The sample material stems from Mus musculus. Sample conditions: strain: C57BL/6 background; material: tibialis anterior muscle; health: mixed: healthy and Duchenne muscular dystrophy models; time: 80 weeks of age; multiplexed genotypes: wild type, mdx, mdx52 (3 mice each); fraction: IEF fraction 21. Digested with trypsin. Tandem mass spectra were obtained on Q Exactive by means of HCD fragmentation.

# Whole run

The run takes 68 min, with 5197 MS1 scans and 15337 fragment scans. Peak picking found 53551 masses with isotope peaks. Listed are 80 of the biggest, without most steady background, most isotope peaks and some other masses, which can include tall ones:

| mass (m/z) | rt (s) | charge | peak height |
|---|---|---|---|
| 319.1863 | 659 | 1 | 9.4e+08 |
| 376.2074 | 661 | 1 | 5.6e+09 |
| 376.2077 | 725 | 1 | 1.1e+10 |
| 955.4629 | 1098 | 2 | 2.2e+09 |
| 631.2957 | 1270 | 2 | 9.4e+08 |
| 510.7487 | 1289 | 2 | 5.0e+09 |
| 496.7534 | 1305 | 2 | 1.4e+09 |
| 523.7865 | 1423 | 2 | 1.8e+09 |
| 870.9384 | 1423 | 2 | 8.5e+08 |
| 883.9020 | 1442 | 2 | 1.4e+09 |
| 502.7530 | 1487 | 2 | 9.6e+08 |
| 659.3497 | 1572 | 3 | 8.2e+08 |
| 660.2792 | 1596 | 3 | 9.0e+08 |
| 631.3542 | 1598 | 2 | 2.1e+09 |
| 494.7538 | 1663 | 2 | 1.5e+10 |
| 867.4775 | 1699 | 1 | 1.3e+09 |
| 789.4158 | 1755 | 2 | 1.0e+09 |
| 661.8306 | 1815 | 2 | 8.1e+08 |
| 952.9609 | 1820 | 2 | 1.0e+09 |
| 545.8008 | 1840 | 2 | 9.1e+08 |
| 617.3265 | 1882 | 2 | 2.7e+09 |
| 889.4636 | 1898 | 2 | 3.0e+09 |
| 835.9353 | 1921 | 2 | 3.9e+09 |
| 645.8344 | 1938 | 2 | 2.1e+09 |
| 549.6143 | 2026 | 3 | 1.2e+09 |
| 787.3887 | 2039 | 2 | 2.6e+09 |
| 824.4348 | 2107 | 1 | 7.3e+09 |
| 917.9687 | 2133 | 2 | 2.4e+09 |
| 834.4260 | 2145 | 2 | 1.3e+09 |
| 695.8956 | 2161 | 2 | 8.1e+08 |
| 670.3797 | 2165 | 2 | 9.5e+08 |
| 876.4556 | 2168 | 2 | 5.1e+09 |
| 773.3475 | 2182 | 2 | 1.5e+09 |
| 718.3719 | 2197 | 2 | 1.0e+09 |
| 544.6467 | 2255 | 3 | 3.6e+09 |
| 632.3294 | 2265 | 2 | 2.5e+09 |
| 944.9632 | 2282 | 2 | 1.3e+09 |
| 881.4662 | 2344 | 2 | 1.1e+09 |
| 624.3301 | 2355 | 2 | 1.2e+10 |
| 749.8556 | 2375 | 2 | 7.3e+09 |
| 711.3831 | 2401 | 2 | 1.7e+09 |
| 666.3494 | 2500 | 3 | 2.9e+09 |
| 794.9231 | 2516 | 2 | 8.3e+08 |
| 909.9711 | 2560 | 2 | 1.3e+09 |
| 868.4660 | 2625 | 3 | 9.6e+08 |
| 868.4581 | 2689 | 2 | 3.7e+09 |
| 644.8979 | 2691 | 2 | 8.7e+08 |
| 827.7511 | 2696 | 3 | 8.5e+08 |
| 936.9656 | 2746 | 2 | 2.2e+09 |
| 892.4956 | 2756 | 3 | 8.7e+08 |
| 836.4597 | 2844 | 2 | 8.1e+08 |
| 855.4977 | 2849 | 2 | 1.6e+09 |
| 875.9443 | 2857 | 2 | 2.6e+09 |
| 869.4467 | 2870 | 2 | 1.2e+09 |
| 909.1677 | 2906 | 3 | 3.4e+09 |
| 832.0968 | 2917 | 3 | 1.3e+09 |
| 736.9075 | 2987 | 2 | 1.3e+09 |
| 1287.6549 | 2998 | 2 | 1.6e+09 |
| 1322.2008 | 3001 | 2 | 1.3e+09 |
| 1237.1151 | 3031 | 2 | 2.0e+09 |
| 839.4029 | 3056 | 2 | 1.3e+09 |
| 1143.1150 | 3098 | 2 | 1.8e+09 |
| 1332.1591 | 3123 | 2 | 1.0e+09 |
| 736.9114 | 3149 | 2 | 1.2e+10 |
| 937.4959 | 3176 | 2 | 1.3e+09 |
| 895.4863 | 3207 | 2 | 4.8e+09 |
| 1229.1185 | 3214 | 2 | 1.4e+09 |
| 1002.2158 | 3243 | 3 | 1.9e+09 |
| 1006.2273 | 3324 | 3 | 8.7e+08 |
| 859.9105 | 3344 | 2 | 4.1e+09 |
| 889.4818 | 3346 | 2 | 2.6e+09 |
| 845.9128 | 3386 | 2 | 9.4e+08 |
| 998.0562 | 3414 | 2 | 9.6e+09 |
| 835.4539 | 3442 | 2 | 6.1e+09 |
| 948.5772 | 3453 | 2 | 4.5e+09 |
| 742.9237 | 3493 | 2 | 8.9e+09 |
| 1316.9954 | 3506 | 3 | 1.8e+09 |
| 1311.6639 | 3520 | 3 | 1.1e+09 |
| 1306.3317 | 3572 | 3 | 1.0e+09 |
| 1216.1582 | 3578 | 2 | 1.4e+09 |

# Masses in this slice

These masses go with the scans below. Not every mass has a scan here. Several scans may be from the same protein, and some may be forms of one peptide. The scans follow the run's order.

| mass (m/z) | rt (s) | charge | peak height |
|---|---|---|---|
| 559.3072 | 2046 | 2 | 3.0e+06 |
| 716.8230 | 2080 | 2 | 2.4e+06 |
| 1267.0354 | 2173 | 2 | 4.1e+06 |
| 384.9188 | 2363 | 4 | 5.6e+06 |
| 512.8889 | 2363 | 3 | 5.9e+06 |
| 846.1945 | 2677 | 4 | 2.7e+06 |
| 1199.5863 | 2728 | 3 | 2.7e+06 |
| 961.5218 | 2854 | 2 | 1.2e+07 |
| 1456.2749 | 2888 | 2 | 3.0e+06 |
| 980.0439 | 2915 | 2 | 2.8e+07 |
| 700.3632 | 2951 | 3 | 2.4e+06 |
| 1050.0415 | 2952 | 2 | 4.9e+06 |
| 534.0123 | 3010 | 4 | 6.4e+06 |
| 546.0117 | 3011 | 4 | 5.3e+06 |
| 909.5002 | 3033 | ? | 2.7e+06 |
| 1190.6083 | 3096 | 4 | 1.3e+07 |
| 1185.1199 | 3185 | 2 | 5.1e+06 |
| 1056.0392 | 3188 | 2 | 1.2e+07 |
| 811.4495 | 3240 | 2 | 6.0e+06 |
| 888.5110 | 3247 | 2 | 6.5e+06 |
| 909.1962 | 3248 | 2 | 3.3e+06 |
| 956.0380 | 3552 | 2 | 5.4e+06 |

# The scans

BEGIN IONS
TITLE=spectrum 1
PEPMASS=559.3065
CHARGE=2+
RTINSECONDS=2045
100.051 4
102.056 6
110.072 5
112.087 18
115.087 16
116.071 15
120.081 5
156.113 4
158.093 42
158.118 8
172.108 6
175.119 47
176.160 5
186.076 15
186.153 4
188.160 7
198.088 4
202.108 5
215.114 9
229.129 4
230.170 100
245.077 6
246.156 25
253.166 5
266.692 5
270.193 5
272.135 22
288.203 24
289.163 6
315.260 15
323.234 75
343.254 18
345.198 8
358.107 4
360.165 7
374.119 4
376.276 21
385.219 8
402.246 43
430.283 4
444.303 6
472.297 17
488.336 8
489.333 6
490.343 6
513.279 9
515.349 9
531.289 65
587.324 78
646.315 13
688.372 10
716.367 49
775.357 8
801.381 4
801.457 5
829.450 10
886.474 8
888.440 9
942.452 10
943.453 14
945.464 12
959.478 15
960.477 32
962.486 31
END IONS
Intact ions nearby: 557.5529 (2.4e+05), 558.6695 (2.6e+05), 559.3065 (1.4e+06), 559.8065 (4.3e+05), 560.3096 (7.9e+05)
Candidate sequences:
* [TMT6plex]-LEDELNR	50%
* [TMT6plex]-LEDELGGR	40%
More than one peptide fits the precursor and some of the fragments.
Peaks accounted for (best match): 102.056 imm E; 112.087 imm R-NH3; 158.093 y1-NH3; 175.119 y1; 230.170 whole tag; 245.077 int. ED; 272.135 y2-NH3; 289.163 y2; 315.260 a1; 343.254 b1; 374.119 int. EDE; 385.219 y3-NH3; 402.246 y3; 444.303 a2; 472.297 b2; 513.279 y4-H2O; 531.289 y4; 587.324 b3; 646.315 y5; 688.372 a4; 716.367 b4; 775.357 y6; 801.457 a5; 829.450 b5

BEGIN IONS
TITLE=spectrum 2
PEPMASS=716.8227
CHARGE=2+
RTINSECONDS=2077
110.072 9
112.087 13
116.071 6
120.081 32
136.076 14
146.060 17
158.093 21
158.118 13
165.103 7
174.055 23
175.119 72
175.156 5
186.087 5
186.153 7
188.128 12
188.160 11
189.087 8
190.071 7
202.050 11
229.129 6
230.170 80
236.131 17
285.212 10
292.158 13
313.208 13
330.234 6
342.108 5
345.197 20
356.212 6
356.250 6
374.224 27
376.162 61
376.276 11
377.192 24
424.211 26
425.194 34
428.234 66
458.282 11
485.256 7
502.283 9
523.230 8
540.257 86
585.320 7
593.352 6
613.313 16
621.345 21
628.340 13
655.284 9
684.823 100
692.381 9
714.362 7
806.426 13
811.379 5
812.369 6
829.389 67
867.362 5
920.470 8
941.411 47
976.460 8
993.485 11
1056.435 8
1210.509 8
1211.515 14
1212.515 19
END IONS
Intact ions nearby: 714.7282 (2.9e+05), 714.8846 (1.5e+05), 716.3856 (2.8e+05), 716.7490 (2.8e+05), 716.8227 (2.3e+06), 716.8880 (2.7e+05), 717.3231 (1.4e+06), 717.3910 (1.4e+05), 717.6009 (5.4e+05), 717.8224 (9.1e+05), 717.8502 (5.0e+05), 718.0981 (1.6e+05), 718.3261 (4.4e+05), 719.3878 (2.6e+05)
Candidate sequences:
* [TMT6plex]-M[Oxidation]DGQTDFW[Dioxidation]R	90%
Peaks accounted for: 112.087 imm R-NH3; 120.081 imm F; 158.093 y1-NH3; 175.119 y1; 230.170 whole tag; 376.162 y2-NH3; 428.234 b2-CH4SO; 485.256 b3-CH4SO; 523.230 y3-NH3; 540.257 y3; 613.313 b4-CH4SO; 655.284 y4; 684.823 parent-CH4SO²⁺; 714.362 b5-CH4SO; 829.389 b6-CH4SO; 867.362 y6-NH3; 941.411 y7; 976.460 b7-CH4SO; 1056.435 y8

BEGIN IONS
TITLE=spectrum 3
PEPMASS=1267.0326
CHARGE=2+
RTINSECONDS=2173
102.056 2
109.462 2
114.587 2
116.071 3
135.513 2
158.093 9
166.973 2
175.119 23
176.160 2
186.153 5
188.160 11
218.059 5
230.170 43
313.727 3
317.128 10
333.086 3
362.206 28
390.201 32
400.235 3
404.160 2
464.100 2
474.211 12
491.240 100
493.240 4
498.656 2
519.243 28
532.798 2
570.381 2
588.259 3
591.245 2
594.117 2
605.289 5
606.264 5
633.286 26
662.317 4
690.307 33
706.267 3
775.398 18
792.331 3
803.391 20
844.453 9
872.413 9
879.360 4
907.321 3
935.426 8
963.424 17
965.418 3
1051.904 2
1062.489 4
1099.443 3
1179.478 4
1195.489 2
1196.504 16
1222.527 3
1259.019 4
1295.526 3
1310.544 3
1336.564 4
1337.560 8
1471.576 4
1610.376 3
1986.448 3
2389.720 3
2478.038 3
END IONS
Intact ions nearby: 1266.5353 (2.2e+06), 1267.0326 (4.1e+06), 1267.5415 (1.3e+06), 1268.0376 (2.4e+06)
Candidate sequences:
* [TMT6plex]-C[Carbamidomethyl]ENGLC[Carbamidomethyl]VC[Carbamidomethyl]NPGYSGEDC[Carbamidomethyl]GVR at M+1	98%
Peaks accounted for: 102.056 imm E; 158.093 y1-NH3; 175.119 y1; 218.059 int. C[Carbamidomethyl]G; 230.170 whole tag; 317.128 int. C[Carbamidomethyl]GV; 333.086 int. DC[Carbamidomethyl]G; 362.206 a1; 390.201 b1; 474.211 y4-NH3; 491.240 y4; 519.243 b2; 588.259 y5-H2O; 591.245 int. PGYSGE; 605.289 a3; 606.264 y5; 633.286 b3; 662.317 a4; 690.307 b4; 775.398 a5; 792.331 y7; 803.391 b5; 879.360 y8; 935.426 a6; 963.424 b6; 1062.489 b7; 1099.443 y10; 1179.478 y11-NH3; 1196.504 y11; 1222.527 b8; 1310.544 y12; 1336.564 b9; 1337.560 b9 M+1

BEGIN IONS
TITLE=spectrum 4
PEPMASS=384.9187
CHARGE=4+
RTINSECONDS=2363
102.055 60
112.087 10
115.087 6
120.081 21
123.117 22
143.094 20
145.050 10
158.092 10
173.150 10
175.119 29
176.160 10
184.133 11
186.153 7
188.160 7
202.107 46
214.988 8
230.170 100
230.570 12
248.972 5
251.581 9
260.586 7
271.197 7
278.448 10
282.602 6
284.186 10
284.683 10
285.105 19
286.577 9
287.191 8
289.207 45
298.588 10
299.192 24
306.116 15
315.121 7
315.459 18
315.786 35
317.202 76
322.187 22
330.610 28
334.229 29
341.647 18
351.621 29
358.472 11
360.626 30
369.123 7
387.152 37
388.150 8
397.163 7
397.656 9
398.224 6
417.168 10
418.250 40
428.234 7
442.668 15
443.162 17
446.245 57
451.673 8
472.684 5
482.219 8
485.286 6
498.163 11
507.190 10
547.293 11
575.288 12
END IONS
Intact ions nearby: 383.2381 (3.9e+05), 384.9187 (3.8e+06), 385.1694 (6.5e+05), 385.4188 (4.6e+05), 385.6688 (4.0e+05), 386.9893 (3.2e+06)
Candidate sequences:
* [TMT6plex]-SEEELAEC[Carbamidomethyl]FR with a calcium ion in place of two protons (+37.947 Da) (unlocalised)	90%
Peaks accounted for: 102.055 imm E; 112.087 imm R-NH3; 120.081 imm F; 158.092 y1-NH3; 175.119 y1; 230.170 whole tag; 289.207 a1; 317.202 b1; 322.187 y2; 351.621 y5-H2O²⁺; 360.626 y5²⁺; 417.168 y6²⁺; 418.250 a2; 428.234 b2-H2O; 446.245 b2; 472.684 y7-H2O²⁺; 482.219 y3; 547.293 a3; 575.288 b3

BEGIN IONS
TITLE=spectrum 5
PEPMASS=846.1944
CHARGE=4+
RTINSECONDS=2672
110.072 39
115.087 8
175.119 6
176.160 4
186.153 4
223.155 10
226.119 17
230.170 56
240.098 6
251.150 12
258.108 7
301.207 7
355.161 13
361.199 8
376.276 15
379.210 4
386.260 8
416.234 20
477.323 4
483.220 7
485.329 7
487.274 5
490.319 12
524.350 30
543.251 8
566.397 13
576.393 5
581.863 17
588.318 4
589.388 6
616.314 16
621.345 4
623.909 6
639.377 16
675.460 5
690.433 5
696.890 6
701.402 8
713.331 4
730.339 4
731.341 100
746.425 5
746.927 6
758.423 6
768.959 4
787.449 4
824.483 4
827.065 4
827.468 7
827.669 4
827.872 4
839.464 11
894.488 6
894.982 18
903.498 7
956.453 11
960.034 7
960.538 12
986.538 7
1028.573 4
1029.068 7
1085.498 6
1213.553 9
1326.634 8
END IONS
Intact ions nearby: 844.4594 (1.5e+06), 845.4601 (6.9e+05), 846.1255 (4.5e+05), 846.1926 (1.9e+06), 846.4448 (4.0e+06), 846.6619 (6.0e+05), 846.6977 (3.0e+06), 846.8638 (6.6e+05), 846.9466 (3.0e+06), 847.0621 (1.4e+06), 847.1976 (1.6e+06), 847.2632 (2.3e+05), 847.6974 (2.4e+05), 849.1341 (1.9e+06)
Candidate sequences:
* [TMT6plex]-ADAEDPQEQIHIQWVDDDK[TMT6plex]TVNK[TMT6plex]	99%
Peaks accounted for: 110.072 imm H; 223.155 int. IH-CO; 226.119 int. PQ; 230.170 whole tag; 240.098 int. QE-H2O; 251.150 int. IH; 258.108 int. QE; 301.207 b1; 355.161 int. PQE; 376.276 y1; 379.210 int. QIH; 416.234 b2; 483.220 int. PQEQ; 487.274 b3; 490.319 y2; 524.350 y5²⁺; 581.863 y6²⁺; 588.318 a4; 589.388 y3; 616.314 b4; 639.377 y7²⁺; 690.433 y4; 696.890 y8²⁺; 713.331 b5-H2O; 731.341 b5; 746.425 y9²⁺; 746.927 y9²⁺ M+1; 839.464 y10²⁺; 894.488 y11-H2O²⁺; 894.982 y11-NH3²⁺; 903.498 y11²⁺; 956.453 b7; 960.034 y12²⁺; 960.538 y12²⁺ M+1; 1028.573 y13²⁺; 1029.068 y13²⁺ M+1; 1085.498 b8; 1213.553 b9; 1326.634 b10

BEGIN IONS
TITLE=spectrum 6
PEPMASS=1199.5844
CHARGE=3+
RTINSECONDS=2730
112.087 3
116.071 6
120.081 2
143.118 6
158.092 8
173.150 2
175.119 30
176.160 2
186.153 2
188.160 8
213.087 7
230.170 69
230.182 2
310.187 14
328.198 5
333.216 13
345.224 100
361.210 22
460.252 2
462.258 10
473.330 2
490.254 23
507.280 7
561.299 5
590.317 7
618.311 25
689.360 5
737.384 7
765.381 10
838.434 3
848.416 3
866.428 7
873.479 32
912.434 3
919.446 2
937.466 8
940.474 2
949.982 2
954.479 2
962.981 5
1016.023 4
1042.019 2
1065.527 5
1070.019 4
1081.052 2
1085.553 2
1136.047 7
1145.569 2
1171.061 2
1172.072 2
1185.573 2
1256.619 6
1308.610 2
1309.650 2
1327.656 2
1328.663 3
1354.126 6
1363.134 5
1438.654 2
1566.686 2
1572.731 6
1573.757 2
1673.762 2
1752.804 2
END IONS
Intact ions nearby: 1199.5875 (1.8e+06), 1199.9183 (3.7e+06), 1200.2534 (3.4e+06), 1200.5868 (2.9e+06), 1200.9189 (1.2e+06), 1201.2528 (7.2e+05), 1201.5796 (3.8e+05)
Candidate sequences:
* [TMT6plex]-MEQFTAQNEEEK[TMT6plex]TGGMAGGGPDALQTDGLR	99%
Peaks accounted for: 112.087 imm R-NH3; 120.081 imm F; 158.092 y1-NH3; 175.119 y1; 213.087 int. PD; 230.170 whole tag; 328.198 y3-NH3; 333.216 a1; 345.224 y3; 361.210 b1; 460.252 y4; 462.258 a2; 490.254 b2; 561.299 y5; 590.317 a3; 618.311 b3; 689.360 y6; 737.384 a4; 765.381 b4; 838.434 a5; 848.416 b5-H2O; 866.428 b5; 873.479 y8; 919.446 b6-H2O; 937.466 b6; 1016.023 y19²⁺; 1065.527 b7; 1070.019 b15²⁺; 1085.553 y10; 1171.061 b17²⁺; 1256.619 y13; 1308.610 b9; 1309.650 y14-H2O; 1327.656 y14; 1328.663 y14 M+1; 1354.126 b22-NH3²⁺; 1566.686 b11; 1572.731 y17

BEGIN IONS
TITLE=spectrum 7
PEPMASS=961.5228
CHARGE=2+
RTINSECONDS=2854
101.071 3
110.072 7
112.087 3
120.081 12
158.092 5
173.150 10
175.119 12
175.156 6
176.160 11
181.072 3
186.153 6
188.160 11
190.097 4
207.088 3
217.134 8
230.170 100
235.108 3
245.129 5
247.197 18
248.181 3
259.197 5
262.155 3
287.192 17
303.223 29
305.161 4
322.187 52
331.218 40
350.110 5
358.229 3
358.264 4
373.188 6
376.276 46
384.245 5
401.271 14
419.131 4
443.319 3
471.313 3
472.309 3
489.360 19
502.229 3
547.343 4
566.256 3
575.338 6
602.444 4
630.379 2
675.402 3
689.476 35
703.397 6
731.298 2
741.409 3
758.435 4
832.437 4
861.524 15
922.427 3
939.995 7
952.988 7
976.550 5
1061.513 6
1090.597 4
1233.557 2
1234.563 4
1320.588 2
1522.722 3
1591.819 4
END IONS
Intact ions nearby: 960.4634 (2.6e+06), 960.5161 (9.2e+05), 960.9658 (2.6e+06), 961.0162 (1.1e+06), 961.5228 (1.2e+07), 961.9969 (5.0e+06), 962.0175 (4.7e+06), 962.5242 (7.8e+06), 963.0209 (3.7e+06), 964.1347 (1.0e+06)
Candidate sequences:
* [TMT6plex]-TPFQENDGDSLLK[TMT6plex]	99%
Peaks accounted for: 101.071 imm Q; 120.081 imm F; 230.170 whole tag; 303.223 a1; 331.218 b1; 358.264 y1-H2O; 373.188 int. PFQ; 376.276 y1; 489.360 y2; 502.229 int. PFQE; 547.343 a3; 575.338 b3; 602.444 y3; 675.402 a4; 689.476 y4; 703.397 b4; 731.298 int. PFQEND; 832.437 b5; 861.524 y6; 976.550 y7; 1061.513 b7; 1090.597 y8; 1233.557 b9; 1320.588 b10; 1591.819 y12

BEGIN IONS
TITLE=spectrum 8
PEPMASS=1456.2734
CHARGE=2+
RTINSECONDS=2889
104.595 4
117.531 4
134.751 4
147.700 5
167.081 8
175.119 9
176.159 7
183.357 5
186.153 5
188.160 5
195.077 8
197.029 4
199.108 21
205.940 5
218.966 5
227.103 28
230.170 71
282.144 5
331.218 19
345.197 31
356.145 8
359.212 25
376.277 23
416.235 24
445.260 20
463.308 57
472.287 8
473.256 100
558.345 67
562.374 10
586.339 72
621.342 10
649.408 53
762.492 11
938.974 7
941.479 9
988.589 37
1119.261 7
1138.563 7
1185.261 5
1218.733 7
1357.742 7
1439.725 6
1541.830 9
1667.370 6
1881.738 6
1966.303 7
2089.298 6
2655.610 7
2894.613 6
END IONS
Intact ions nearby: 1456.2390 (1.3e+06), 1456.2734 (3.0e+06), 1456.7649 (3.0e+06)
Candidate sequences:
* [TMT6plex]-EGGLPEEQSLTPSPSANPEISVSK[TMT6plex]	99%
Peaks accounted for: 199.108 int. TP; 227.103 int. PE; 230.170 whole tag; 282.144 int. PSP; 331.218 a1; 356.145 int. PEE; 359.212 b1; 376.277 y1; 416.235 b2; 445.260 a3; 463.308 y2; 473.256 b3; 558.345 a4; 562.374 y3; 586.339 b4; 649.408 y4; 762.492 y5; 941.479 b7; 988.589 y7; 1138.563 b9-H2O; 1357.742 y11; 1541.830 y13

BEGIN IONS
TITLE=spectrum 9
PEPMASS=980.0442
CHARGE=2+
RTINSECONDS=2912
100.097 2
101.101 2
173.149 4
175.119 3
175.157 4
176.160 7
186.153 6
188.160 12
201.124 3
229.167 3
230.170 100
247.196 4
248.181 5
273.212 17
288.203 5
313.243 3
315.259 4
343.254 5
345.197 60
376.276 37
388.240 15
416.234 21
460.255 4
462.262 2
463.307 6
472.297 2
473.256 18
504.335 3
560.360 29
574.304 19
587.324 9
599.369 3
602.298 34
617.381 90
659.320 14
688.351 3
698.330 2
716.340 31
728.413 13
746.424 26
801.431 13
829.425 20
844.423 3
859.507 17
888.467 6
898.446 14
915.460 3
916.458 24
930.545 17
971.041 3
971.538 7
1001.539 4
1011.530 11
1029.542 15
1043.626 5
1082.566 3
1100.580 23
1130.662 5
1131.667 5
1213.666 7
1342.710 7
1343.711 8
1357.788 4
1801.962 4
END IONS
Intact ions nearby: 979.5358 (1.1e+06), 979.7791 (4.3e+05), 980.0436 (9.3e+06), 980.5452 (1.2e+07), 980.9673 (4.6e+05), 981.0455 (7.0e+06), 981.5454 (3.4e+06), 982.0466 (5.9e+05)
Candidate sequences:
* [TMT6plex]-DAGEGGLSLAIEGPSK[TMT6plex]	99%
Peaks accounted for: 201.124 int. LS; 230.170 whole tag; 345.197 b1; 376.276 y1; 388.240 a2; 416.234 b2; 463.307 y2; 473.256 b3; 560.360 y3; 574.304 a4; 599.369 y4-H2O; 602.298 b4; 617.381 y4; 659.320 b5; 698.330 b6-H2O; 716.340 b6; 728.413 y5-H2O; 746.424 y5; 801.431 a7; 829.425 b7; 859.507 y6; 888.467 a8; 898.446 b8-H2O; 916.458 b8; 930.545 y7; 971.041 parent-H2O²⁺; 971.538 parent-NH3²⁺; 1011.530 b9-H2O; 1029.542 b9; 1043.626 y8; 1082.566 b10-H2O; 1100.580 b10; 1130.662 y9; 1131.667 y9 M+1; 1213.666 b11; 1342.710 b12; 1343.711 b12 M+1; 1357.788 y12

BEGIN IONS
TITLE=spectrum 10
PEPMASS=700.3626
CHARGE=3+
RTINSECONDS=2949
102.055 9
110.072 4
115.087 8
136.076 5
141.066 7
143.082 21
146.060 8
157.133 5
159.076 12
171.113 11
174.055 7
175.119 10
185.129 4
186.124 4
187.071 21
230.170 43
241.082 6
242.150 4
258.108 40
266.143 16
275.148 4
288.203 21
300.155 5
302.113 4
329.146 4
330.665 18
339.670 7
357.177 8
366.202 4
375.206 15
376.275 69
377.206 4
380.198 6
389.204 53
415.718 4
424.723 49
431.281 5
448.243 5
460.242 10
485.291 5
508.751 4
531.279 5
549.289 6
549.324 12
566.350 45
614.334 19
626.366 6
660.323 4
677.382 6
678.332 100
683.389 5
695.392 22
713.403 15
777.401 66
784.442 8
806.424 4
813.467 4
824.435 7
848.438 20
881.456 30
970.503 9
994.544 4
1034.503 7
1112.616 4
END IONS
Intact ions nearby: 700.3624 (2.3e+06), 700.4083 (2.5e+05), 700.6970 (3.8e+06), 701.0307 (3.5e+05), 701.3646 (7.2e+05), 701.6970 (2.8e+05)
Candidate sequences:
* [TMT6plex]-M[Oxidation]ATEVAADALGEEW[Trp->Kynurenin]K[TMT6plex]	90%
Peaks accounted for: 102.055 imm E; 115.087 int. AA-CO; 143.082 int. AA; 157.133 int. AL-CO; 159.076 int. AD-CO; 171.113 int. VA; 185.129 int. AL; 187.071 int. AD; 230.170 whole tag; 242.150 int. VAA; 258.108 int. AAD; 300.155 int. EVA; 329.146 int. AADA; 357.177 int. VAAD; 376.275 y1; 377.206 b1; 448.243 b2; 485.291 b3-CH4SO; 531.279 b3-H2O; 549.289 b3; 549.324 y2-NH3; 566.350 y2; 614.334 b4-CH4SO; 660.323 b4-H2O; 677.382 y3-H2O; 678.332 b4; 695.392 y3; 713.403 b5-CH4SO; 777.401 b5; 784.442 b6-CH4SO; 806.424 y4-H2O; 824.435 y4; 848.438 b6; 881.456 y5; 970.503 b8-CH4SO; 994.544 y6; 1034.503 b8

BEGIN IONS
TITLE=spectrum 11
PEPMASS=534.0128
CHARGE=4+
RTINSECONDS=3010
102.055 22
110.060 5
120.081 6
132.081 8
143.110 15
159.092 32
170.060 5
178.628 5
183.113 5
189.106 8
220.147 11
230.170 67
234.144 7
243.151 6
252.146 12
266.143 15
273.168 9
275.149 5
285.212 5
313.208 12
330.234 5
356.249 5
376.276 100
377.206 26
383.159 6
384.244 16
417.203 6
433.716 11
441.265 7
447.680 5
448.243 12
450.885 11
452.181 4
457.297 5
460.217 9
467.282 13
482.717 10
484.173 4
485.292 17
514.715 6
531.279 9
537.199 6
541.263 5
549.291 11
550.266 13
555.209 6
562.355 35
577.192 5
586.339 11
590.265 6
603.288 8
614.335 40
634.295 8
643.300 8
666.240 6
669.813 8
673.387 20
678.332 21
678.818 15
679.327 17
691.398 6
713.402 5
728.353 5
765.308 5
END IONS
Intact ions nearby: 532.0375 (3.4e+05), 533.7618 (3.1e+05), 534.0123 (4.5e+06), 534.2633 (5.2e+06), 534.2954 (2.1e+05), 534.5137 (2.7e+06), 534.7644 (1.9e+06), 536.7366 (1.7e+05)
Compared with scan 10, the neutral mass is about 33.96 Da heavier. Recurring here: that scan's b1, b2, b3, b4 and y1.
Candidate sequences:
* [TMT6plex]-M[Oxidation]ATEVAADALGEEWK[TMT6plex] with a calcium ion in place of two protons (+37.947 Da) (unlocalised)	90%
Peaks accounted for: 102.055 imm E; 159.092 imm W; 230.170 whole tag; 273.168 y2-NH3²⁺; 376.276 y1; 377.206 b1; 384.244 b2-CH4SO; 448.243 b2; 485.292 b3-CH4SO; 531.279 b3-H2O; 541.263 y7-H2O²⁺; 549.291 b3; 550.266 y7²⁺; 562.355 y2; 614.335 b4-CH4SO; 634.295 y9-H2O²⁺; 643.300 y9²⁺; 669.813 y10-H2O²⁺; 673.387 y3-H2O; 678.332 b4; 678.818 y10²⁺; 691.398 y3; 713.402 b5-CH4SO; 728.353 y11²⁺

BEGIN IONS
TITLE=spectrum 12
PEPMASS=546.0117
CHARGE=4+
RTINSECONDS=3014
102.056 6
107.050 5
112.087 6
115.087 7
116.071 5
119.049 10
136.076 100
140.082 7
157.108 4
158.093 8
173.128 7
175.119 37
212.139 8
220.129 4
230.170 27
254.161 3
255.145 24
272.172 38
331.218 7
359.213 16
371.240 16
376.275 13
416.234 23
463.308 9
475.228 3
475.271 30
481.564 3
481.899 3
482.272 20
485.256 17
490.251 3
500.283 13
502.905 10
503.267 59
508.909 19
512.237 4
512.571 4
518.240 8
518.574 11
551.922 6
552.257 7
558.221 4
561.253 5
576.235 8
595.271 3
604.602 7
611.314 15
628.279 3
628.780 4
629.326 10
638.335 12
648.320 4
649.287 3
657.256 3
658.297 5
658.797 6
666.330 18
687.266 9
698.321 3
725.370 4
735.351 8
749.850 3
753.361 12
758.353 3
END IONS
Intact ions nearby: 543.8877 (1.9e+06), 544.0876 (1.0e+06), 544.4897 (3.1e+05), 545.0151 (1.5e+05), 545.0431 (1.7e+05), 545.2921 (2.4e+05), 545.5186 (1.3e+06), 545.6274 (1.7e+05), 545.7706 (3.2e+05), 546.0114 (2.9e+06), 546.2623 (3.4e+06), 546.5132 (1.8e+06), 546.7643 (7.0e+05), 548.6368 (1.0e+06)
Candidate sequences:
* [TMT6plex]-EGSYSISVLYGEEEVPR + a calcium ion in place of two protons (+37.947 Da) (site open)	90%
Peaks accounted for: 102.056 imm E; 112.087 imm R-NH3; 136.076 imm Y; 157.108 y1-H2O; 158.093 y1-NH3; 175.119 y1; 230.170 whole tag; 254.161 y2-H2O; 255.145 y2-NH3; 272.172 y2; 331.218 a1; 359.213 b1; 371.240 y3; 416.234 b2; 475.271 a3; 482.272 y4-H2O; 485.256 b3-H2O; 500.283 y4; 503.267 b3; 611.314 y5-H2O; 629.326 y5; 638.335 a4; 648.320 b4-H2O; 649.287 y11-H2O²⁺; 658.297 y11²⁺; 658.797 y11²⁺ M+1; 666.330 b4; 725.370 a5; 735.351 b5-H2O; 753.361 b5; 758.353 y13²⁺

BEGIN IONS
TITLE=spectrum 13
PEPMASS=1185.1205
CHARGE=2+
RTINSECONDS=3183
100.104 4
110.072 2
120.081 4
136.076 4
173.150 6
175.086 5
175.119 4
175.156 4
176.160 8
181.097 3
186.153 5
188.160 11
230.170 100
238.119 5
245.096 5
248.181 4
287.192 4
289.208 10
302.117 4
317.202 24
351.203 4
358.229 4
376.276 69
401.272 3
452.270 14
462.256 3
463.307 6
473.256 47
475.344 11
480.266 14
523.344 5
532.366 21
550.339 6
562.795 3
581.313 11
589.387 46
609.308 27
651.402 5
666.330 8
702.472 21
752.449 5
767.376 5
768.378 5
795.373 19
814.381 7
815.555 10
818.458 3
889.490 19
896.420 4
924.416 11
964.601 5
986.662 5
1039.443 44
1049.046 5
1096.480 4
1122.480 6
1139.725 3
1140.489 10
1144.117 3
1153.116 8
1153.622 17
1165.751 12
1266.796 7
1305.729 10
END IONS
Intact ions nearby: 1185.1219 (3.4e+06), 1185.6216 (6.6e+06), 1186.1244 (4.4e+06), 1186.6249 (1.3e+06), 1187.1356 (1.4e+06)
Candidate sequences:
* [TMT6plex]-SYEGEEDTPM[Oxidation]GLLLGGVK[TMT6plex]	99%
Peaks accounted for: 136.076 imm Y; 230.170 whole tag; 245.096 int. PM[Oxidation]; 289.208 a1; 302.117 int. PM[Oxidation]G; 317.202 b1; 376.276 y1; 452.270 a2; 462.256 b2-H2O; 475.344 y2; 480.266 b2; 532.366 y3; 581.313 a3; 589.387 y4; 609.308 b3; 666.330 b4; 702.472 y5; 767.376 a5; 795.373 b5; 815.555 y6; 896.420 a6; 924.416 b6; 1039.443 b7; 1122.480 b8-H2O; 1140.489 b8; 1153.116 parent-CH4SO²⁺; 1153.622 parent-CH4SO²⁺ M+1; 1165.751 y10-CH4SO; 1266.796 y11-CH4SO

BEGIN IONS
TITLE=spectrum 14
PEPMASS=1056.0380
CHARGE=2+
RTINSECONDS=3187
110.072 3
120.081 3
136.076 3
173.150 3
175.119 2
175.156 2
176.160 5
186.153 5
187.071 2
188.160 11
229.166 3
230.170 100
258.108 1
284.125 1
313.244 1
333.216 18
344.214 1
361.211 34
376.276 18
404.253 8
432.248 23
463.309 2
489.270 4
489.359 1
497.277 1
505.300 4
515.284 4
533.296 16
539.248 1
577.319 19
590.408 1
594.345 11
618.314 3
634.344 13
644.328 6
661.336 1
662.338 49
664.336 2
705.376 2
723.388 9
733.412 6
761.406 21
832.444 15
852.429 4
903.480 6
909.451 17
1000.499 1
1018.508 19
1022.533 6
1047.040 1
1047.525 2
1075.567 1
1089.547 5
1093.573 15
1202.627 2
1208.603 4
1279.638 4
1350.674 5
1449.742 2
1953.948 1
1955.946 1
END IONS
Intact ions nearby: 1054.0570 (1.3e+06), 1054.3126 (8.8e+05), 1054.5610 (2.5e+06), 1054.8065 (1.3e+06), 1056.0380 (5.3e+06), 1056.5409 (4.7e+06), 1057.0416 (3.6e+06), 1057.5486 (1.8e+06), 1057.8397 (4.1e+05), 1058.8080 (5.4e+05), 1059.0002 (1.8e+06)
Candidate sequences:
* [TMT6plex]-MATEVAADALGEEW[Dioxidation]K[TMT6plex]	90%
Peaks accounted for: 187.071 int. AD; 230.170 whole tag; 258.108 int. AAD; 333.216 a1; 361.211 b1; 376.276 y1; 404.253 a2; 432.248 b2; 505.300 a3; 515.284 b3-H2O; 533.296 b3; 577.319 y2-NH3; 594.345 y2; 634.344 a4; 644.328 b4-H2O; 662.338 b4; 705.376 y3-H2O; 723.388 y3; 733.412 a5; 761.406 b5; 832.444 b6; 852.429 y4; 903.480 b7; 909.451 y5; 1000.499 b8-H2O; 1018.508 b8; 1022.533 y6; 1047.040 parent-H2O²⁺; 1047.525 parent-NH3²⁺; 1075.567 y7-H2O; 1089.547 b9; 1093.573 y7; 1202.627 b10; 1208.603 y8; 1279.638 y9; 1350.674 y10; 1449.742 y11

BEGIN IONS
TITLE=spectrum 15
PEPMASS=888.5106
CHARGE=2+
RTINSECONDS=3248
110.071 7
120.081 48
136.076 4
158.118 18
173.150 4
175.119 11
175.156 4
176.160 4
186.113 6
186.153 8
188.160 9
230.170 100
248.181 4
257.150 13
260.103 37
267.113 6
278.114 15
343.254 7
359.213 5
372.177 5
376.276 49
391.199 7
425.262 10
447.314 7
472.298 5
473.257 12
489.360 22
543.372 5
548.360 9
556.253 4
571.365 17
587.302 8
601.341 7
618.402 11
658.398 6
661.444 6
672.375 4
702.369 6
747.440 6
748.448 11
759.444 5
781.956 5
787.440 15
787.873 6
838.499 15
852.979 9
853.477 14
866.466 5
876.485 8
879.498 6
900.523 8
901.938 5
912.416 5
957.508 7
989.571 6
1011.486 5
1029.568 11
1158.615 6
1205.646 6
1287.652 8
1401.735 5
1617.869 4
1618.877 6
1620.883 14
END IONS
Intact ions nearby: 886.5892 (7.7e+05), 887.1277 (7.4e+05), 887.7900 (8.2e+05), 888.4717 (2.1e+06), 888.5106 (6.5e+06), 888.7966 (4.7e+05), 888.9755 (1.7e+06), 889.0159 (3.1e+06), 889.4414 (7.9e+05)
Candidate sequences:
* [TMT6plex]-LK[Succinyl]SEIEEELK[TMT6plex]	90%
Peaks accounted for: 230.170 whole tag; 343.254 b1; 372.177 int. EIE; 376.276 y1; 489.360 y2; 543.372 a2; 571.365 b2; 618.402 y3; 658.398 b3; 747.440 y4; 759.444 a4; 787.440 b4; 876.485 y5; 879.498 parent-H2O²⁺; 900.523 b5; 989.571 y6; 1029.568 b6; 1158.615 b7; 1205.646 y8; 1287.652 b8

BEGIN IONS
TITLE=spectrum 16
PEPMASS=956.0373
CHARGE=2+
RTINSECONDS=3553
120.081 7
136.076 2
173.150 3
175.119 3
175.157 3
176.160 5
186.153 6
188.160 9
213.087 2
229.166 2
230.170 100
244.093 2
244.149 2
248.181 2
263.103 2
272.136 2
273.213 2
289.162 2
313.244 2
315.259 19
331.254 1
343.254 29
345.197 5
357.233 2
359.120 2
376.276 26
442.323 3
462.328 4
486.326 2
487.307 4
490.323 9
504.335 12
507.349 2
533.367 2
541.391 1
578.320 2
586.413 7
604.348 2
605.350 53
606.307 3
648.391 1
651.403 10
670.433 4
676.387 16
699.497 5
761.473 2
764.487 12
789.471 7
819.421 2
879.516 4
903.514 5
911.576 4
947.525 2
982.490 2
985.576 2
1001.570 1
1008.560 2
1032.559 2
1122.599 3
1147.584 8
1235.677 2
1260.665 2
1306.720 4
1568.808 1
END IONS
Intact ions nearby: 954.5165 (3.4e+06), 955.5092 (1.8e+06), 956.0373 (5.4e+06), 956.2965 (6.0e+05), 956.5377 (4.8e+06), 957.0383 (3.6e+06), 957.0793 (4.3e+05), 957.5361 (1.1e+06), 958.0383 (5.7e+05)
Candidate sequences:
* [TMT6plex]-LFDALNEDLFQK[TMT6plex]	99%
Peaks accounted for: 120.081 imm F; 230.170 whole tag; 244.093 int. NE; 263.103 int. FD; 315.259 a1; 343.254 b1; 359.120 int. NED; 376.276 y1; 462.328 a2; 486.326 y2-H2O; 487.307 y2-NH3; 490.323 b2; 504.335 y2; 605.350 b3; 648.391 a4; 651.403 y3; 676.387 b4; 761.473 a5; 764.487 y4; 789.471 b5; 879.516 y5; 903.514 b6; 947.525 parent-NH3²⁺; 1008.560 y6; 1032.559 b7; 1122.599 y7; 1147.584 b8; 1235.677 y8; 1260.665 b9; 1306.720 y9; 1568.808 y11

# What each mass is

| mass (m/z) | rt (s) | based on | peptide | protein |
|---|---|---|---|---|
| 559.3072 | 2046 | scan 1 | [TMT6plex]-LEDELNR (uncertain) | - |
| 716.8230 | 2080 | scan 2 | [TMT6plex]-M[Oxidation]DGQTDFW[Dioxidation]R | Tnxb |
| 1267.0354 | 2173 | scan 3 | [TMT6plex]-C[Carbamidomethyl]ENGLC[Carbamidomethyl]VC[Carbamidomethyl]NPGYSGEDC[Carbamidomethyl]GVR at M+1 | Tnxb |
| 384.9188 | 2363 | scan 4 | [TMT6plex]-SEEELAEC[Carbamidomethyl]FR with a calcium ion in place of two protons (+37.947 Da); the site is not settled | Tnnc2 |
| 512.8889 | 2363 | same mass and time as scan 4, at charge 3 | [TMT6plex]-SEEELAEC[Carbamidomethyl]FR, carrying a calcium ion in place of two protons (+37.947 Da) at an undetermined site | Tnnc2 |
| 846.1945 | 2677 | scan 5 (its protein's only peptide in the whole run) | [TMT6plex]-ADAEDPQEQIHIQWVDDDK[TMT6plex]TVNK[TMT6plex] | Zfyve9 (rests on one peptide) |
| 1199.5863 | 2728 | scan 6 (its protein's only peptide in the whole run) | [TMT6plex]-MEQFTAQNEEEK[TMT6plex]TGGMAGGGPDALQTDGLR | Synpo2 (rests on one peptide) |
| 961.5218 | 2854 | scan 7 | [TMT6plex]-TPFQENDGDSLLK[TMT6plex] | Limch1 |
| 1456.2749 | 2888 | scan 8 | [TMT6plex]-EGGLPEEQSLTPSPSANPEISVSK[TMT6plex] | Limch1 |
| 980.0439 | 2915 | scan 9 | [TMT6plex]-DAGEGGLSLAIEGPSK[TMT6plex] | Flna |
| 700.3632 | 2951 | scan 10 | [TMT6plex]-M[Oxidation]ATEVAADALGEEW[Trp->Kynurenin]K[TMT6plex] | Rps6 |
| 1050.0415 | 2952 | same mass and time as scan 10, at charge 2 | [TMT6plex]-M[Oxidation]ATEVAADALGEEW[Trp->Kynurenin]K[TMT6plex] | Rps6 |
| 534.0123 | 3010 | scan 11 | [TMT6plex]-M[Oxidation]ATEVAADALGEEWK[TMT6plex] with a calcium ion in place of two protons (+37.947 Da) (unlocalised) | Rps6 |
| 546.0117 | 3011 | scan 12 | [TMT6plex]-EGSYSISVLYGEEEVPR and a calcium ion in place of two protons (+37.947 Da), position not fixed by the fragments | Flna |
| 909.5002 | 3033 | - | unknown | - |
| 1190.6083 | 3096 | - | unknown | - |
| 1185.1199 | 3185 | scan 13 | [TMT6plex]-SYEGEEDTPM[Oxidation]GLLLGGVK[TMT6plex] | Usp47 |
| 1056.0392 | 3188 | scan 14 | [TMT6plex]-MATEVAADALGEEW[Dioxidation]K[TMT6plex] | Rps6 |
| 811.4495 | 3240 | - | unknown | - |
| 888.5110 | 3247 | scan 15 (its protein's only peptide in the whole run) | [TMT6plex]-LK[Succinyl]SEIEEELK[TMT6plex] | Bcl2l13 (rests on one peptide) |
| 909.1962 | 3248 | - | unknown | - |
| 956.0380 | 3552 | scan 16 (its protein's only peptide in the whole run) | [TMT6plex]-LFDALNEDLFQK[TMT6plex] | Hspa13 (rests on one peptide) |

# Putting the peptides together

- Scans 2 and 3: 2 peptides of Tenascin XB (Tnxb, A0A5F8MPH8). These scans cover residues 277-296 and 4188-4196 of its 4356 residues.
- Scans 7 and 8: 2 peptides of LIM and calponin homology domains-containing protein 1 (Limch1, Q3UH68). These scans cover residues 874-886 and 889-912 of its 1057 residues.
- Scans 9 and 12: 2 peptides of Filamin-A (Flna, Q8BTM8). These scans cover residues 1516-1532 and 1892-1907 of its 2647 residues.